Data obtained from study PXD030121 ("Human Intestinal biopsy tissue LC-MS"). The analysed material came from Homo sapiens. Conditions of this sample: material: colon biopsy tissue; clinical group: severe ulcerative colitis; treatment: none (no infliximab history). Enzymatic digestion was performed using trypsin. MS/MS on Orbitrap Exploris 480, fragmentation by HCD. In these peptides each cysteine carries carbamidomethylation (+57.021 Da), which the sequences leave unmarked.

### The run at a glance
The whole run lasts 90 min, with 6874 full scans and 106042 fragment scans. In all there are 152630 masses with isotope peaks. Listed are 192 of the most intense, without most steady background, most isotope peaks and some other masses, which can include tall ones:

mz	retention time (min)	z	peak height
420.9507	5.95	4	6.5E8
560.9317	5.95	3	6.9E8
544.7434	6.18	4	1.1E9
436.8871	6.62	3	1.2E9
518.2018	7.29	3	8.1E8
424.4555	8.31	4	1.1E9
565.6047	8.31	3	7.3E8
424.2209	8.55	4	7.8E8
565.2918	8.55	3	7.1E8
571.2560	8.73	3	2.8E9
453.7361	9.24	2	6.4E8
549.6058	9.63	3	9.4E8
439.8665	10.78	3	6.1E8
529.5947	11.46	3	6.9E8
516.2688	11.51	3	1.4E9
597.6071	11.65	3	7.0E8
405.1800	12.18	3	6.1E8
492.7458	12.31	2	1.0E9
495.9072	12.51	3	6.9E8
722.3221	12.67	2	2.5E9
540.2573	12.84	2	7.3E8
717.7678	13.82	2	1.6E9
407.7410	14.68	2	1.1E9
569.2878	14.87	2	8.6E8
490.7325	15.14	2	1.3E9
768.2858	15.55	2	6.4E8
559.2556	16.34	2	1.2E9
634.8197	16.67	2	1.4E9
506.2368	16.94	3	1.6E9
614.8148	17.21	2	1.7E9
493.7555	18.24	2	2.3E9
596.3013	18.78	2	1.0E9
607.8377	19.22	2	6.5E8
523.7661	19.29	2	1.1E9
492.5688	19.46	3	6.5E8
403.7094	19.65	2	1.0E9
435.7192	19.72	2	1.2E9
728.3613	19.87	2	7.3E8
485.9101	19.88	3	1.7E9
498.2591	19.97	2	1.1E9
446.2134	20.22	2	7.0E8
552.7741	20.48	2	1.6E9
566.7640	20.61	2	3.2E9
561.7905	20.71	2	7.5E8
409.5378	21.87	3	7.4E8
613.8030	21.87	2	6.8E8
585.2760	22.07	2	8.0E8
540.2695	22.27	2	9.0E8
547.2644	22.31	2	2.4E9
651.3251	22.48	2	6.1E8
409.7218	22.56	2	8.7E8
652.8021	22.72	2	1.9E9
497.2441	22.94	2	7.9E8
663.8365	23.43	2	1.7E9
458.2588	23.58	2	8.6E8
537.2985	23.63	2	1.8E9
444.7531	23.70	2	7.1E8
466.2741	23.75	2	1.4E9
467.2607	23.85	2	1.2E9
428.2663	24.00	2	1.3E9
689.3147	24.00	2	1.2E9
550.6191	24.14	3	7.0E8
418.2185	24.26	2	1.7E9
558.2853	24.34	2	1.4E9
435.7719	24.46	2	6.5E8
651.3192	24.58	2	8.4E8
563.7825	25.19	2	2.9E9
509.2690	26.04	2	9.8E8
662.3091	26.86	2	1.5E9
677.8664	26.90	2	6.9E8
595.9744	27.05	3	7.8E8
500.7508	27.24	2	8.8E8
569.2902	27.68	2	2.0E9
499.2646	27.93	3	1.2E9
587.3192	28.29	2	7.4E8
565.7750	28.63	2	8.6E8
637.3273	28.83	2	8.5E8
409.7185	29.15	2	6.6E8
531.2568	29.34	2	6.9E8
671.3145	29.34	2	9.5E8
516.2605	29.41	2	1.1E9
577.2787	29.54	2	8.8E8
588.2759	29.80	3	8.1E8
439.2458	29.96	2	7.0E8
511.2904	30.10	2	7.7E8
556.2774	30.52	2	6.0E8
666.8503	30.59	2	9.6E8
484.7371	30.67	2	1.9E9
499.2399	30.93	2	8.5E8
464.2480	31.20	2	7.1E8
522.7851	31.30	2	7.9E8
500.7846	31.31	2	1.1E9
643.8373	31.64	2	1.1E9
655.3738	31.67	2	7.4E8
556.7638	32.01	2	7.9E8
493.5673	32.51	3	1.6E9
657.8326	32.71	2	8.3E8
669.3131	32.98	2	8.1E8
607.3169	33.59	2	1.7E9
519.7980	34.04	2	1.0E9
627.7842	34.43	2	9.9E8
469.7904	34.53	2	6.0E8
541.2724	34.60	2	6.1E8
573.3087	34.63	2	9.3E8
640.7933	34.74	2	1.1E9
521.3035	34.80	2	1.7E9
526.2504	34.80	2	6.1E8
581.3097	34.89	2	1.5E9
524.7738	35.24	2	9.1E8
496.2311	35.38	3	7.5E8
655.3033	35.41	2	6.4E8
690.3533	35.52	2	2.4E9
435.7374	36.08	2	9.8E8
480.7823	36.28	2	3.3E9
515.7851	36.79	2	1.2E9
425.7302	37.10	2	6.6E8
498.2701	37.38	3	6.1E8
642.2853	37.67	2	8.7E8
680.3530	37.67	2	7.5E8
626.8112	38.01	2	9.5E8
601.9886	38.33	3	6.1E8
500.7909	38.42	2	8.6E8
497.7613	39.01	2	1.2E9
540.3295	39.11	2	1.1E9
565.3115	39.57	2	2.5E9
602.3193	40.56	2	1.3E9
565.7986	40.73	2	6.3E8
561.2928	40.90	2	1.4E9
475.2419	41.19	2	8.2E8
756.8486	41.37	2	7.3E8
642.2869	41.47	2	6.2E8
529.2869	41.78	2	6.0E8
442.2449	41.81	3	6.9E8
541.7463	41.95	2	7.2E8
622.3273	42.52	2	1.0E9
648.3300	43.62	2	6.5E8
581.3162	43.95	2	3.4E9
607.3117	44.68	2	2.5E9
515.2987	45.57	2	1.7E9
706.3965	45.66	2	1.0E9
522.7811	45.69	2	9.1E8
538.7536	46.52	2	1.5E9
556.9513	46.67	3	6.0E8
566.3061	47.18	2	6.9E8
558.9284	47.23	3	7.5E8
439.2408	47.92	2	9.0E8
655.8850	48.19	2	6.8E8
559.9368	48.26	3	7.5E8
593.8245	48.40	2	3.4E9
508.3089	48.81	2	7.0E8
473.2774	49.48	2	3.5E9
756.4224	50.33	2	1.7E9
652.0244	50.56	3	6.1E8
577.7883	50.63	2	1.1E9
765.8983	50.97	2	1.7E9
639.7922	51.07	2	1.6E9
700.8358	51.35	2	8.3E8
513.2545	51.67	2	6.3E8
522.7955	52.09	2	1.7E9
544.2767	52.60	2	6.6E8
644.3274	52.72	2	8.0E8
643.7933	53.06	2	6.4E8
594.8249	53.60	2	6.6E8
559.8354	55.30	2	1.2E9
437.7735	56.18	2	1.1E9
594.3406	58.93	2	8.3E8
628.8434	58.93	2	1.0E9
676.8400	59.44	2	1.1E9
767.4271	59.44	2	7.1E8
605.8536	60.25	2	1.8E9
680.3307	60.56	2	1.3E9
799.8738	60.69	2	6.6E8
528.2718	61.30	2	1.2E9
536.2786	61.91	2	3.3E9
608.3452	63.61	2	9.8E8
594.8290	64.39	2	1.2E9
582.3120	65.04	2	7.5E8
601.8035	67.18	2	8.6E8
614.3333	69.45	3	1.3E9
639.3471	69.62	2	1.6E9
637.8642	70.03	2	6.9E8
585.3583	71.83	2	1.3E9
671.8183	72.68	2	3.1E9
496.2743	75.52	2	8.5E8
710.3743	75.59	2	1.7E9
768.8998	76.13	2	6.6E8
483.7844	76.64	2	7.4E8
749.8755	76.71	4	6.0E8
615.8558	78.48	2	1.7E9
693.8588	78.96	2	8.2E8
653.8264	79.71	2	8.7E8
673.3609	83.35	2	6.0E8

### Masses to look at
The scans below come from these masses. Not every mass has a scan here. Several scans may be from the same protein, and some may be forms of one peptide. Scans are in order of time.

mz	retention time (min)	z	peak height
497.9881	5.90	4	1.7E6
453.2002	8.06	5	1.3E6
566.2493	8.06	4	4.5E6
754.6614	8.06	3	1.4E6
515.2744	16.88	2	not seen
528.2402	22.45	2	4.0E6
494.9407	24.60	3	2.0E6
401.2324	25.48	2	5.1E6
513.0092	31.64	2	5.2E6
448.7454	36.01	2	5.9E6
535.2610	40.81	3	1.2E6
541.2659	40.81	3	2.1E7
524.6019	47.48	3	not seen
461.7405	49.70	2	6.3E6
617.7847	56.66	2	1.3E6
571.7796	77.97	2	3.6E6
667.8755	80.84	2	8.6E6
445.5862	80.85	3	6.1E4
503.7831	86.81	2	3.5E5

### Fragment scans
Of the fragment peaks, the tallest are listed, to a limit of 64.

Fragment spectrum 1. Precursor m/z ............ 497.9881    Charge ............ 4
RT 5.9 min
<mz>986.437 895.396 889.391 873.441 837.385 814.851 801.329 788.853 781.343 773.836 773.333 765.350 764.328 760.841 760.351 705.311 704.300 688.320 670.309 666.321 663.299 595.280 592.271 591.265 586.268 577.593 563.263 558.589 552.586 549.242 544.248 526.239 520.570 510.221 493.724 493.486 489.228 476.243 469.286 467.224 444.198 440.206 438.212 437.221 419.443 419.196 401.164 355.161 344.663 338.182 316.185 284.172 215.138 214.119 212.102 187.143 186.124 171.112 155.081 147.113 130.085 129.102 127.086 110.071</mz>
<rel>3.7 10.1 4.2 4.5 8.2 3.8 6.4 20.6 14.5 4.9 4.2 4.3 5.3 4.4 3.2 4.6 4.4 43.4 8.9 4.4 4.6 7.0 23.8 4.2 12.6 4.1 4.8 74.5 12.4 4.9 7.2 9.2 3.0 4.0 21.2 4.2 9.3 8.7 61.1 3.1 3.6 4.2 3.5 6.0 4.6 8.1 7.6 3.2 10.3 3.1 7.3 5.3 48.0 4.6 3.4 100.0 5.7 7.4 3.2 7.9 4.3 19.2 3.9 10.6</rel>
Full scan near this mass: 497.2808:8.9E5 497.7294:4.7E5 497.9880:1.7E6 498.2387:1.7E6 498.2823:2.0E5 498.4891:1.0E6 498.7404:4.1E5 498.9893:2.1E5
Best match: TLTPGGHAEHDGKPFCHK [99%]
Peak annotations: 110.071 immonium H; 127.086 int PG-CO; 129.102 y1-H2O; 130.085 y1-NH3; 147.113 y1; 155.081 int PG; 186.124 int GK; 187.143 a2; 212.102 int PGG; 215.138 b2; 284.172 y2; 316.185 b3; 344.663 y5 2+; 419.196 y15 4+; 419.443 y15 4+ isotope; 437.221 y7 2+; 444.198 y3; 493.486 p-H2O 4+; 493.724 p-NH3 4+; 526.239 y14 3+; 549.242 int PGGHAE; 558.589 y15 3+; 563.263 y9 2+; 591.265 y4; 592.271 y16 3+; 663.299 y11 2+; 688.320 y5; 760.351 y13 2+; 788.853 y14 2+; 837.385 y15 2+; 873.441 y7

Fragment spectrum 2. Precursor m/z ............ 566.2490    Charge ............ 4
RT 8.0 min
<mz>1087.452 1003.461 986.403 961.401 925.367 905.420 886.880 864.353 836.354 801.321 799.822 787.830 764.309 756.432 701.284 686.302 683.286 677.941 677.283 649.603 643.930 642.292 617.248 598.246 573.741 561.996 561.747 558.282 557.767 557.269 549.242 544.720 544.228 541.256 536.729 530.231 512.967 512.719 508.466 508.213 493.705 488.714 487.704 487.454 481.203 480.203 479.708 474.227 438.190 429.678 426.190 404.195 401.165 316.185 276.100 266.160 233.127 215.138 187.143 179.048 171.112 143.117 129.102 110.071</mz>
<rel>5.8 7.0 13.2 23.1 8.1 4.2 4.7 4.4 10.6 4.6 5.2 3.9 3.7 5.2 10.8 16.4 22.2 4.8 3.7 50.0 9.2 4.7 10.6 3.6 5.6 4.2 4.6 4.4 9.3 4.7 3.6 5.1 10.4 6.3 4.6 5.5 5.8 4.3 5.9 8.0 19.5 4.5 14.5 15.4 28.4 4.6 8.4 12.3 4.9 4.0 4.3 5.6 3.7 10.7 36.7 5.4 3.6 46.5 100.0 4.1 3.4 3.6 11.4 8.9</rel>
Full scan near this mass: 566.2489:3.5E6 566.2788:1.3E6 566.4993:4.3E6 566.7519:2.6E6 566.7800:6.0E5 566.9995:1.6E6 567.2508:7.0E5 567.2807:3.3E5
Best match: TLTPGGHAEHDGQPYCHKPC [99%]
Peak annotations: 110.071 immonium H; 179.048 y1; 187.143 a2; 215.138 b2; 266.160 int HK; 276.100 y2; 316.185 b3; 404.195 y3; 426.190 int CHK; 481.203 y7 2+; 487.454 y17 4+; 487.704 y17 4+ isotope; 512.719 y18 4+; 512.967 y18 4+ isotope; 541.256 y4; 549.242 int PGGHAE; 561.747 p-H2O 4+; 561.996 p-NH3 4+; 573.741 y9 2+; 598.246 y15 3+; 617.248 y16 3+; 642.292 b13-H2O 2+; 649.603 y17 3+; 683.286 y18 3+; 686.302 int PYCHK; 701.284 y5; 764.309 y12 2+; 799.822 y13 2+; 864.353 y6; 925.367 y16 2+; 961.401 y7

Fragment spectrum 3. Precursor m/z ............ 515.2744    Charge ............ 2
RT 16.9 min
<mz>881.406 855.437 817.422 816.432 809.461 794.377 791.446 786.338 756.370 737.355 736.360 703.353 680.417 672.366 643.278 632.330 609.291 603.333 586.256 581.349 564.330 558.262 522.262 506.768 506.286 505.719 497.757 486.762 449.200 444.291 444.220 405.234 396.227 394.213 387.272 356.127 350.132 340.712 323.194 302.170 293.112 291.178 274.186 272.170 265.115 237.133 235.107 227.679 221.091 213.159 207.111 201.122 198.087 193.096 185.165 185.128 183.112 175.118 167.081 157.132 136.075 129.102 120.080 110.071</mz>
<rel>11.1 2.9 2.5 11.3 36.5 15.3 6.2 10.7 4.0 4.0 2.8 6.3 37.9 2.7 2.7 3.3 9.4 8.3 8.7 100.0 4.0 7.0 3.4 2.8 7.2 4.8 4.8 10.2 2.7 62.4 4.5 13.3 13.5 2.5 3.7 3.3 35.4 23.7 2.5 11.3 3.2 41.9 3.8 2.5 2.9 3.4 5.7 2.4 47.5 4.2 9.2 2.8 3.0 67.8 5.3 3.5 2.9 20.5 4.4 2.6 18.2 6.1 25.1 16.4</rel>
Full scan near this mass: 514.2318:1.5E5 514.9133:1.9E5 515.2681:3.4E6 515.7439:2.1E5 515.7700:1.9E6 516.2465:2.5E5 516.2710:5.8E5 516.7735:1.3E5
Best match: GYEVHGIVR [99%]
Peak annotations: 110.071 immonium H; 136.075 immonium Y; 175.118 y1; 185.165 int IV-CO; 193.096 a2; 213.159 int IV; 221.091 b2; 237.133 int VH; 265.115 int YE-CO; 274.186 y2; 291.178 y5 2+; 293.112 int YE; 340.712 y6 2+; 350.132 b3; 387.272 y3; 396.227 y7-H2O 2+; 405.234 y7 2+; 444.291 y4; 449.200 b4; 486.762 y8 2+; 558.262 a5; 581.349 y5; 586.256 b5; 643.278 b6; 680.417 y6; 756.370 b7; 791.446 y7-H2O; 809.461 y7; 855.437 b8

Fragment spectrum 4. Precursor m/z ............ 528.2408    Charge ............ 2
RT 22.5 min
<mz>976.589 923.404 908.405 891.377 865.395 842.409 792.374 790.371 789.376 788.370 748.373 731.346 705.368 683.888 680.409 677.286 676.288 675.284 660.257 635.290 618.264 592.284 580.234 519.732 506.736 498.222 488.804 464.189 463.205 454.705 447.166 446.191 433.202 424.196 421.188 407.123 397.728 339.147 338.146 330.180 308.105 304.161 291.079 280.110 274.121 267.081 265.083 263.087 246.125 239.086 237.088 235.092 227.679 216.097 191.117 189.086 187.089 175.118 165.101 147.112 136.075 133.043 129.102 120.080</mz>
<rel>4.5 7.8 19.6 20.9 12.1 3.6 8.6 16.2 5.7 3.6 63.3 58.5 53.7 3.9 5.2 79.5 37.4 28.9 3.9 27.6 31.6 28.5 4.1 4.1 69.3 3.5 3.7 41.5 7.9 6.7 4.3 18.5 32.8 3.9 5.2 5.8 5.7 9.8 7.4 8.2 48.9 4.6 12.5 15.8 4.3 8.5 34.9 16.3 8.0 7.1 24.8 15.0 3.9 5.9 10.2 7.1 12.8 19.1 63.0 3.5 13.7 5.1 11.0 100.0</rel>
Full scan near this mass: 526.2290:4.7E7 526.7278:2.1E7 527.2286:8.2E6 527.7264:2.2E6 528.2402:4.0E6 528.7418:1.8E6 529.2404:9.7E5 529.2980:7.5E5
Best match: FCLK[Carbamyl]CER [90%]
Peak annotations: 120.080 immonium F; 133.043 immonium C(cam); 175.118 y1; 246.125 int CL-CO; 274.121 int CL; 280.110 a2; 304.161 y2; 308.105 b2; 421.188 b3; 446.191 y6-NH3 2+; 447.166 y3-NH3; 454.705 y6 2+; 464.189 y3; 592.284 b4; 618.264 y4-NH3; 635.290 y4; 731.346 y5-NH3; 748.373 y5; 891.377 y6-NH3; 908.405 y6

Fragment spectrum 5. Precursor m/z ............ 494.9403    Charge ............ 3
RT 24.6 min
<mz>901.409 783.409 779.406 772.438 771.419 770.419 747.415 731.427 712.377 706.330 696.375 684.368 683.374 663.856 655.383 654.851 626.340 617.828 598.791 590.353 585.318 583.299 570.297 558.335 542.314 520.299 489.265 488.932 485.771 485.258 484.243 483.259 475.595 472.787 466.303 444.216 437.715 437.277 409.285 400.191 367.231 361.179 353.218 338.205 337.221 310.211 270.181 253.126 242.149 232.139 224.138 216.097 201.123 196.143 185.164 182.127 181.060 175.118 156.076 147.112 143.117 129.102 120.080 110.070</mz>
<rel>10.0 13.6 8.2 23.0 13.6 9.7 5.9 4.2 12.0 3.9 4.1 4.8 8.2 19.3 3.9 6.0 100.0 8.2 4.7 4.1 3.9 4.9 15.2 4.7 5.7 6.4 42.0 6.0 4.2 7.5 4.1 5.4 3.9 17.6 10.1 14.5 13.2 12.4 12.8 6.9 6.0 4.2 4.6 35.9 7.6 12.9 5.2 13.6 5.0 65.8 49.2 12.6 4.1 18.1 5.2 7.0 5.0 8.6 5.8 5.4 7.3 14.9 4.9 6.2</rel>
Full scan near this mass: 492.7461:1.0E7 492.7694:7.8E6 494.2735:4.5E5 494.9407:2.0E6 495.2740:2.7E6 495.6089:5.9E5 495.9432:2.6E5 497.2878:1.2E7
Best match: RGGELGISLRPDGR [99%]
Peak annotations: 175.118 y1; 201.123 int IS; 232.139 y2; 400.191 b4; 444.216 y4; 485.771 y9 2+; 488.932 p-H2O 3+; 489.265 p-NH3 3+; 520.299 b10 2+; 542.314 y10 2+; 570.297 b6; 617.828 b12-NH3 2+; 626.340 b12 2+; 654.851 b13 2+; 655.383 a7; 663.856 y13 2+; 683.374 b7; 696.375 y6-NH3; 770.419 b8; 783.409 y7-NH3

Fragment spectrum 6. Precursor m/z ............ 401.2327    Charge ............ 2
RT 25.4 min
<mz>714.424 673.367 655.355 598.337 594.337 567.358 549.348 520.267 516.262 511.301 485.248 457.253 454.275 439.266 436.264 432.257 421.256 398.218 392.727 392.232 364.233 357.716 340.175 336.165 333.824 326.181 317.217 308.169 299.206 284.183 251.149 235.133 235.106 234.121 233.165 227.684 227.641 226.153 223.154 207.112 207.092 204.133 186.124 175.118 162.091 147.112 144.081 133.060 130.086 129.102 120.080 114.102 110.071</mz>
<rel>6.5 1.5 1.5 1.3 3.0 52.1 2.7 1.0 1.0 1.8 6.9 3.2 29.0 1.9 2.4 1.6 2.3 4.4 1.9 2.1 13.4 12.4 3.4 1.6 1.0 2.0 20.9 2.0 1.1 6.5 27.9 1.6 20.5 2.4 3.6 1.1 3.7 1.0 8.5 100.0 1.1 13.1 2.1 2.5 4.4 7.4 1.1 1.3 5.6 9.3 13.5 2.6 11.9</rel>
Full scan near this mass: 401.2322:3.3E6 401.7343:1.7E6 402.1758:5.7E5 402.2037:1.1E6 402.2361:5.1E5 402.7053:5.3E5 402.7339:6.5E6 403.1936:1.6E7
Best match: SFLHIGK [99%]
Peak annotations: 110.071 immonium H; 120.080 immonium F; 129.102 y1-H2O; 130.086 y1-NH3; 147.112 y1; 186.124 y2-H2O; 204.133 y2; 207.112 a2; 223.154 int LH-CO; 227.641 y4 2+; 234.121 b4-H2O 2+; 235.106 b2; 251.149 int LH; 284.183 y5 2+; 299.206 y3-H2O; 308.169 int HIG; 317.217 y3; 357.716 y6 2+; 364.233 int LHI; 392.232 p-H2O 2+; 398.218 int FLH; 421.256 int LHIG; 436.264 y4-H2O; 454.275 y4; 457.253 a4; 485.248 b4; 511.301 int FLHI; 567.358 y5; 598.337 b5; 655.355 b6; 714.424 y6

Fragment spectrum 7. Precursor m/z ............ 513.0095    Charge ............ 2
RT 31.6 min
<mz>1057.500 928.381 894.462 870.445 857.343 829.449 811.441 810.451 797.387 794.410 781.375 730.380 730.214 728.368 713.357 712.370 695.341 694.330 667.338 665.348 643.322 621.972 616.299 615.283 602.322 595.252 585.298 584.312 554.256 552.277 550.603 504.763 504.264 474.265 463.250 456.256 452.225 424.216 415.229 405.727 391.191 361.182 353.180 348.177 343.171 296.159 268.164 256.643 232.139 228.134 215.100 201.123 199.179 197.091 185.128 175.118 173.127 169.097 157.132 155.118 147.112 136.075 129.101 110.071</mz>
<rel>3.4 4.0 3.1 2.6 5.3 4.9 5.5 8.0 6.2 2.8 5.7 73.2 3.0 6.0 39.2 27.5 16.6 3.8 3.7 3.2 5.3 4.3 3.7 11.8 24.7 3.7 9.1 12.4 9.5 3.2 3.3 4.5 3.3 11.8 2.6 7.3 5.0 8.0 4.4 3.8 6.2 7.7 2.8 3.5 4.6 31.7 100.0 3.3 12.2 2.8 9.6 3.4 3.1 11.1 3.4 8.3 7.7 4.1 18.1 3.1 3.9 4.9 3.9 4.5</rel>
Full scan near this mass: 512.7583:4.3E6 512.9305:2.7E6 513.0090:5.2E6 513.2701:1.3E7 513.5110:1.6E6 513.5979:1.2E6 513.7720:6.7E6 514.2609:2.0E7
Best match: unidentified
Some peaks fit a peptide that may have been co-isolated: KTGQPMINLYTDR (3+), giving 175.118 y1; 391.191 y3; 415.229 b4; 554.256 y4; 643.322 b6; 667.338 y5; 870.445 b8; 894.462 y7

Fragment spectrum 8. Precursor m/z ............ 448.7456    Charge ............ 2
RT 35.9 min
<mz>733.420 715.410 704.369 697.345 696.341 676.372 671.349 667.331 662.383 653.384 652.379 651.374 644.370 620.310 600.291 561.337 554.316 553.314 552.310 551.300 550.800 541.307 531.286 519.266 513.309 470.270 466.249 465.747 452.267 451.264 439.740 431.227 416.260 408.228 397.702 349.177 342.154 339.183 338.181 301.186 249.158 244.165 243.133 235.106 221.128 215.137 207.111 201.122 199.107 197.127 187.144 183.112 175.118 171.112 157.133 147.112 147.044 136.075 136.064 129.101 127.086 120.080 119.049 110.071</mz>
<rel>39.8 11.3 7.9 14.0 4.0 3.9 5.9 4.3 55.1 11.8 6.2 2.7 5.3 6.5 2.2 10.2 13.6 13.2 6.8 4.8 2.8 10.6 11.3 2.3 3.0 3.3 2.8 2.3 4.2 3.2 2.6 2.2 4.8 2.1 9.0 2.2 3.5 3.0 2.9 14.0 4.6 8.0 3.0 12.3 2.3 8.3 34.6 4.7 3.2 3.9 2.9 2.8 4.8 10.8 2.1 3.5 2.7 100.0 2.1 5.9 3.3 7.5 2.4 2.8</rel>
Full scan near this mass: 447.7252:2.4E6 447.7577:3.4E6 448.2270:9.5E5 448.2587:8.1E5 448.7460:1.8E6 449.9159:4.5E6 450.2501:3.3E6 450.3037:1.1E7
Best match: YATLFGPK [99%]
Peak annotations: 120.080 immonium F; 129.101 y1-H2O; 136.075 immonium Y; 147.112 y1; 187.144 int TL-CO; 197.127 int TL-H2O; 207.111 a2; 215.137 int TL; 235.106 b2; 244.165 y2; 301.186 y3; 431.227 b4-H2O; 439.740 p-H2O 2+; 561.337 y5; 644.370 y6-H2O; 662.383 y6; 715.410 y7-H2O; 733.420 y7

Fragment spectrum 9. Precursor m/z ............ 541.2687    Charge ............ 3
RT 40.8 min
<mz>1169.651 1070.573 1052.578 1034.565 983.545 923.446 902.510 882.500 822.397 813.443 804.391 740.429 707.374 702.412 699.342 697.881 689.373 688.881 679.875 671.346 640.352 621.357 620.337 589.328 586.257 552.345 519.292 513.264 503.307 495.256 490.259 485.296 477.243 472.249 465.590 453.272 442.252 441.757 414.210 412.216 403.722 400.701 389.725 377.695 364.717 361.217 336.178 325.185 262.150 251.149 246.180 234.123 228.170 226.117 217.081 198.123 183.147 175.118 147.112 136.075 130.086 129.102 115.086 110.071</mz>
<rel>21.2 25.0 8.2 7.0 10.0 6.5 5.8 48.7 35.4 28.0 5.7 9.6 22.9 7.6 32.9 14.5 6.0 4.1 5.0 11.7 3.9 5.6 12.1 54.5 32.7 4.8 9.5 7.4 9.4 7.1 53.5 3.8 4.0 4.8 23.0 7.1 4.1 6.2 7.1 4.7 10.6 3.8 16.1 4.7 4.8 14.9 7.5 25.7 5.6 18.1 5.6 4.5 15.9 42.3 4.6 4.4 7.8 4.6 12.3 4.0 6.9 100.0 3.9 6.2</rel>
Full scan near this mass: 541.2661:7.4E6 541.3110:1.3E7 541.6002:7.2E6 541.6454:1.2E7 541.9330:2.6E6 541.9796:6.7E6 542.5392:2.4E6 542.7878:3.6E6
Best match: LHYGDLTDSTCLVK [90%]
Peak annotations: 110.071 immonium H; 129.102 y1-H2O; 130.086 y1-NH3; 136.075 immonium Y; 147.112 y1; 228.170 y2-H2O; 246.180 y2; 251.149 b2; 400.701 b7 2+; 414.210 b3; 519.292 y4; 586.257 b5; 620.337 y5; 671.346 a6; 699.342 b6; 707.374 y6; 804.391 y7-H2O; 822.397 y7; 923.446 y8

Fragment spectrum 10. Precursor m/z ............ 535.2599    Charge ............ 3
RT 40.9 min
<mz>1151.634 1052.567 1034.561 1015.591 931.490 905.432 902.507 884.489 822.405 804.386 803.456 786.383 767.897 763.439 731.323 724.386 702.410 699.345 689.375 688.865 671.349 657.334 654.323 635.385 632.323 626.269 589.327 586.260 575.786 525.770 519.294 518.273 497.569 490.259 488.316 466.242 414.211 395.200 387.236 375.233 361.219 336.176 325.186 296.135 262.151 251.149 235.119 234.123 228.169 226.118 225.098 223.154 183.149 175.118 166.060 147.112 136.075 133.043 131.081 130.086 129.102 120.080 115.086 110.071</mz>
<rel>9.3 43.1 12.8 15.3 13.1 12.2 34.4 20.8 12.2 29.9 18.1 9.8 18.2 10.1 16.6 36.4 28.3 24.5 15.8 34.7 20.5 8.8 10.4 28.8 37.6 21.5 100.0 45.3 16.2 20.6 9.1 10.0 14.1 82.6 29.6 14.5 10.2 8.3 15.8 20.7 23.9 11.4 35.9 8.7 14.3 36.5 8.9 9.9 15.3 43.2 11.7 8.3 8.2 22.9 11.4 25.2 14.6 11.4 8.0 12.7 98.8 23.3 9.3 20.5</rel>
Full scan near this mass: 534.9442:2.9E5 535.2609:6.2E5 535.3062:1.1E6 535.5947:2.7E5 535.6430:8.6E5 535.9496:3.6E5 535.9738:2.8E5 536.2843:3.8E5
Against scan 9, this peptide measures about 18.03 Da lighter. The peaks in common include that scan's b2, b3, b5, b6, y1 and y4. Shifted by that mass: scan 9's y7 to 804.386, y8 to 905.432.
Best match: LHYGDLTDST[Dehydrated]CLVK [50%]; else LHYGDLTDS[Dehydrated]TCLVK [30%]; else LHYGDLTD[Dehydrated]STCLVK [5%]
The peaks do not settle the modification site.
Peak annotations (first sequence): 110.071 immonium H; 129.102 y1-H2O; 130.086 y1-NH3; 133.043 immonium C(cam); 136.075 immonium Y; 147.112 y1; 223.154 a2; 228.169 y2-H2O; 251.149 b2; 336.176 y6-H2O 2+; 414.211 b3; 497.569 y13 3+; 519.294 y4; 586.260 b5; 671.349 y6-H2O; 699.345 b6; 786.383 y7-H2O; 804.386 y7; 905.432 y8

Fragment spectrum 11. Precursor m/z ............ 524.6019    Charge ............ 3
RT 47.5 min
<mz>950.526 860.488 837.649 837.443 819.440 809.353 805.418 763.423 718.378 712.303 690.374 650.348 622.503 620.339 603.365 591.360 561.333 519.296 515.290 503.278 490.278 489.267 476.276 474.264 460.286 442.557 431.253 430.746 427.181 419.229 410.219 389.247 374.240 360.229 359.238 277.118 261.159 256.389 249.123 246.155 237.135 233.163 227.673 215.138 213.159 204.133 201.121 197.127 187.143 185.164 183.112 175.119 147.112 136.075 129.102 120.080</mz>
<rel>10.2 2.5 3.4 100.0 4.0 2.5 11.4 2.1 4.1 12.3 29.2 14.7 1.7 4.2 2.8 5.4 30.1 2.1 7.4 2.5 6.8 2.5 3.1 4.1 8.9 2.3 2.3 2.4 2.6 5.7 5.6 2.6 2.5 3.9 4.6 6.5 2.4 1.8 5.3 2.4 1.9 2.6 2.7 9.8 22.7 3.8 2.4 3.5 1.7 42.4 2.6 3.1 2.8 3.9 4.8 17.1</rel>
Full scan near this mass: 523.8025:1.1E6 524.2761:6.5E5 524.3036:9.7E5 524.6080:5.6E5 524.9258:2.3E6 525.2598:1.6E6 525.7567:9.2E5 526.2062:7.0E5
Best match: none found

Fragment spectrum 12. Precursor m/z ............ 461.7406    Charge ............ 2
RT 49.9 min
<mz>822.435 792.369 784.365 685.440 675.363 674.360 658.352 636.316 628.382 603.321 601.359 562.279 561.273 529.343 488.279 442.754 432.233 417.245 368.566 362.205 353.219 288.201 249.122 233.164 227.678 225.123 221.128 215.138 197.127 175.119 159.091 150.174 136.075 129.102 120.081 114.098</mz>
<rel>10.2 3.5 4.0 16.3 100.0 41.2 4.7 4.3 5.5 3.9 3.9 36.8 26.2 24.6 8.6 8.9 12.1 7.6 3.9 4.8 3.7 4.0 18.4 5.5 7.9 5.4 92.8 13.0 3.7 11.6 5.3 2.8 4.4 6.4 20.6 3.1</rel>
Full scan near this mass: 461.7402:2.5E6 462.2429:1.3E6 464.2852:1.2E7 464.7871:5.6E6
Best match: TFLEAWR [99%]
Peak annotations: 120.081 immonium F; 159.091 immonium W; 175.119 y1; 221.128 a2; 249.122 b2; 362.205 b3; 432.233 y3; 561.273 y4; 562.279 b5; 674.360 y5

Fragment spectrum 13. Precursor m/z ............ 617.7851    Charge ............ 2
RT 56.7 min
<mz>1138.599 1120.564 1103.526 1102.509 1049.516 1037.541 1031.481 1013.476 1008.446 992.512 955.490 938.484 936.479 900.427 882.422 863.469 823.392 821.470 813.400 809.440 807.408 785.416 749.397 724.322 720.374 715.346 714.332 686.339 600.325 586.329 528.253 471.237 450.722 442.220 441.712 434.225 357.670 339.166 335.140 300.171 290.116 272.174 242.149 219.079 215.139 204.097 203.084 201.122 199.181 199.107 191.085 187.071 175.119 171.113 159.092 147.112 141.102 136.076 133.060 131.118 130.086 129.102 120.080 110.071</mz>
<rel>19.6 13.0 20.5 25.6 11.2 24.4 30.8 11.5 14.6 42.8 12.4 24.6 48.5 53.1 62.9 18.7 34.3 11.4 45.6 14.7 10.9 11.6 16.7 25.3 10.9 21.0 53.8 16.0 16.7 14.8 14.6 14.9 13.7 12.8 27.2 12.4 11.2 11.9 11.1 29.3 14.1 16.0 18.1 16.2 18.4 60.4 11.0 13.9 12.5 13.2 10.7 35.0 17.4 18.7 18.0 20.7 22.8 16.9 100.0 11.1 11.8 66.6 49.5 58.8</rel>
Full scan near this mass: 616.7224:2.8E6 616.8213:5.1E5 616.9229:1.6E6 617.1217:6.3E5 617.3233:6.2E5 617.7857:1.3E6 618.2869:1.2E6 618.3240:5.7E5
Best match: HYGIGWVSMAN [99%]
Peak annotations: 110.071 immonium H; 133.060 y1; 136.076 immonium Y; 159.092 immonium W; 171.113 int GI; 187.071 y2-NH3; 191.085 int SM-CO; 203.084 int MA; 204.097 y2; 219.079 int SM; 290.116 int SMA; 335.140 y3; 357.670 b6 2+; 441.712 b8-H2O 2+; 450.722 b8 2+; 471.237 b4; 528.253 b5; 686.339 a6; 714.332 b6; 813.400 b7; 882.422 b8-H2O; 900.427 b8; 1013.476 b9-H2O; 1031.481 b9; 1102.509 b10

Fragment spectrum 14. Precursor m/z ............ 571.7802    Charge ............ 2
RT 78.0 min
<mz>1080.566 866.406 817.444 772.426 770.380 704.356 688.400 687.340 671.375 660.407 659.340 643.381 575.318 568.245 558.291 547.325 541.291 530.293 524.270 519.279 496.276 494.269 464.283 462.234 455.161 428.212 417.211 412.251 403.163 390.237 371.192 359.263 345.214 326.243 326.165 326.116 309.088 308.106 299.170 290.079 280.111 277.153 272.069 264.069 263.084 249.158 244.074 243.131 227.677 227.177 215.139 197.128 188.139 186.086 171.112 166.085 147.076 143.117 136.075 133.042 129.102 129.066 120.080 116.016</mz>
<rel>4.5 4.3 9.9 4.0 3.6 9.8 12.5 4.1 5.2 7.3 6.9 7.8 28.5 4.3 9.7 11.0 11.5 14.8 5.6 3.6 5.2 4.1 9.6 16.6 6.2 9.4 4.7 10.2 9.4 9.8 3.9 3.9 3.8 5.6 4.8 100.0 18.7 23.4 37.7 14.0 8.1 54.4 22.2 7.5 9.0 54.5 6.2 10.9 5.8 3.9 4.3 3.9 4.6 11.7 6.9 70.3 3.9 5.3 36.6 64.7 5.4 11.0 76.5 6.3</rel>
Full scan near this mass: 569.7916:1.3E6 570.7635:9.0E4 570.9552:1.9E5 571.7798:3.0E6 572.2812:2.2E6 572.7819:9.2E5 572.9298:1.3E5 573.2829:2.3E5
Best match: IYLGQLECF [99%]
Peak annotations: 120.080 immonium F; 133.042 immonium C(cam); 136.075 immonium Y; 143.117 int LG-CO; 166.085 y1; 171.112 int LG; 186.086 int GQ; 215.139 int LE-CO; 243.131 int LE; 249.158 a2; 272.069 int EC-H2O; 277.153 b2; 290.079 int EC; 299.170 int LGQ; 308.106 y2-H2O; 326.116 y2; 371.192 int QLE; 390.237 b3; 403.163 int LEC; 412.251 int LGQL; 428.212 int GQLE; 455.161 y3; 462.234 int YLGQ; 547.325 a5; 558.291 b5-NH3; 568.245 y4; 575.318 b5; 660.407 a6; 671.375 b6-NH3; 688.400 b6; 817.444 b7; 866.406 y7

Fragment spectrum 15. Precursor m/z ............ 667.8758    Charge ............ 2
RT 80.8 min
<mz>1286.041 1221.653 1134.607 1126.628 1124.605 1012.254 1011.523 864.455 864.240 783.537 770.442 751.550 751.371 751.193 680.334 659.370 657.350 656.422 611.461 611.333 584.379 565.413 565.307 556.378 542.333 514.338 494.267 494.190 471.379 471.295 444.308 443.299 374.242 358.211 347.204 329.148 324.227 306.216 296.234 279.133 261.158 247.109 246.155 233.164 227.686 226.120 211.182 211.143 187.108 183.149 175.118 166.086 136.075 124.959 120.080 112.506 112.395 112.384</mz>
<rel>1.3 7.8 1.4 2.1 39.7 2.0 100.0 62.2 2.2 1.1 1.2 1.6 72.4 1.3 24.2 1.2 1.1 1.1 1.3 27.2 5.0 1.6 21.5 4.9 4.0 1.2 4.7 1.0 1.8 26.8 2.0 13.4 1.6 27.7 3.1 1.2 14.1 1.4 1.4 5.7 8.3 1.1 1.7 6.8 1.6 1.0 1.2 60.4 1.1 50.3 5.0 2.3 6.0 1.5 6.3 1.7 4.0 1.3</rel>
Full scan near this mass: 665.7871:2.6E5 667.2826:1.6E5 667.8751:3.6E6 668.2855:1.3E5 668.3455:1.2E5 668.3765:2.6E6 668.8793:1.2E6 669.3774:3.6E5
Best match: LPIFIADAFTAR [99%]
Peak annotations: 120.080 immonium F; 175.118 y1; 183.149 a2; 211.143 b2; 233.164 int IF-CO; 246.155 y2; 261.158 int IF; 296.234 a3; 306.216 b3-H2O; 324.227 b3; 347.204 y3; 358.211 int PIF; 374.242 int IFI; 443.299 a4; 471.295 b4; 494.267 y4; 542.333 int PIFIA; 565.307 y5; 584.379 b5; 611.333 y11 2+; 680.334 y6; 751.371 y7; 770.442 b7; 864.455 y8; 1011.523 y9; 1124.605 y10; 1221.653 y11

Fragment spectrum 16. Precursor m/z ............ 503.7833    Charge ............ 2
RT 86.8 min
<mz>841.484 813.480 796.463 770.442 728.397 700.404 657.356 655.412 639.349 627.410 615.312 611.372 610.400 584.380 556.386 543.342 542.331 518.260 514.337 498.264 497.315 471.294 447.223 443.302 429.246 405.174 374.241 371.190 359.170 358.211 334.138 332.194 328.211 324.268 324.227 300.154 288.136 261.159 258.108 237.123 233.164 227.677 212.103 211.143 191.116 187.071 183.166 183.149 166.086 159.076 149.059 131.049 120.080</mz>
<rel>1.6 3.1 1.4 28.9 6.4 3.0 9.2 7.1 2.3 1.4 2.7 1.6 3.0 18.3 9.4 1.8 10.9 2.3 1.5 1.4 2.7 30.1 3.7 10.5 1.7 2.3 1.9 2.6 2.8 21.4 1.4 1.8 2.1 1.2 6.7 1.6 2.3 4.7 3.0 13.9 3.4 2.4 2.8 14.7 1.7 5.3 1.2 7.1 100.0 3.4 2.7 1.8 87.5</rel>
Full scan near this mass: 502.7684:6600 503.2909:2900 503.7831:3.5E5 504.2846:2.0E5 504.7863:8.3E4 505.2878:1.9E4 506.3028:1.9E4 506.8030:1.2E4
Relative to scan 15, the neutral mass is about 328.19 Da lighter. Shared peaks include that scan's b2, b3, b4, b5 and b7. Shifted by that mass: that scan's y4 to 166.086 (y1 here), y5 to 237.123 (y2 here).
Best match: LPIFIADAF [99%]
Peak annotations: 120.080 immonium F; 159.076 int AD-CO; 166.086 y1; 183.149 a2; 187.071 int AD; 211.143 b2; 233.164 int IF-CO; 237.123 y2; 258.108 int ADA; 261.159 int IF; 300.154 int IAD; 324.227 b3; 332.194 int FIA; 334.138 y3-H2O; 358.211 int PIF; 371.190 int IADA; 374.241 int IFI; 405.174 y4-H2O; 443.302 a4; 447.223 int FIAD; 471.294 b4; 518.260 y5-H2O; 542.331 int PIFIA; 556.386 a5; 584.380 b5; 655.412 b6; 657.356 int PIFIAD; 770.442 b7; 813.480 a8; 841.484 b8

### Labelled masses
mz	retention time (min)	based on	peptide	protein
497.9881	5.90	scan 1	TLTPGGHAEHDGKPFCHK	CRIP2
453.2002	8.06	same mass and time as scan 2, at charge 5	TLTPGGHAEHDGQPYCHKPC	CRIP2
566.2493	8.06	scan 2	TLTPGGHAEHDGQPYCHKPC	CRIP2
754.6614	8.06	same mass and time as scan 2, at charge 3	TLTPGGHAEHDGQPYCHKPC	CRIP2
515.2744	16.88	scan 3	GYEVHGIVR	GMDS
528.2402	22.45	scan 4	FCLK[Carbamyl]CER	CRIP2 (or a close relative)
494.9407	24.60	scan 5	RGGELGISLRPDGR	PBLD
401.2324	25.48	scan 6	SFLHIGK	GMDS
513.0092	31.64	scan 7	unassigned	-
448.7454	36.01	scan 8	YATLFGPK	CRIP2
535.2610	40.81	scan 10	LHYGDLTDST[Dehydrated]CLVK (site uncertain)	GMDS
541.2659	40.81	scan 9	LHYGDLTDSTCLVK	GMDS
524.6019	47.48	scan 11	unassigned	-
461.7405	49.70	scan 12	TFLEAWR	CD248
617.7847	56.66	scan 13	HYGIGWVSMAN	PPIC
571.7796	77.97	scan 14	IYLGQLECF	GMDS
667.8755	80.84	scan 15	LPIFIADAFTAR	PBLD
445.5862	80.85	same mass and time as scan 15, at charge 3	LPIFIADAFTAR	PBLD
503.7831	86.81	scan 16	LPIFIADAF	PBLD

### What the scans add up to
- Scans 1, 2, 4 and 8: 4 peptides of Cysteine-rich protein 2 (CRIP2, P52943). These scans cover residues 28-34, 38-55, 58-65 and 159-178 of its 208 residues. 1 of the peptides could also come from a close relative.
- Scans 3, 6, 9, 10 and 14: 4 peptides of GDP-mannose 4,6 dehydratase (GMDS, O60547). These scans cover residues 47-55, 82-95, 230-238 and 288-294 of its 372 residues.
- Scans 5, 15 and 16: 3 peptides of Phenazine biosynthesis-like domain-containing protein (PBLD, P30039). These scans cover residues 3-14 and 258-271 of its 288 residues.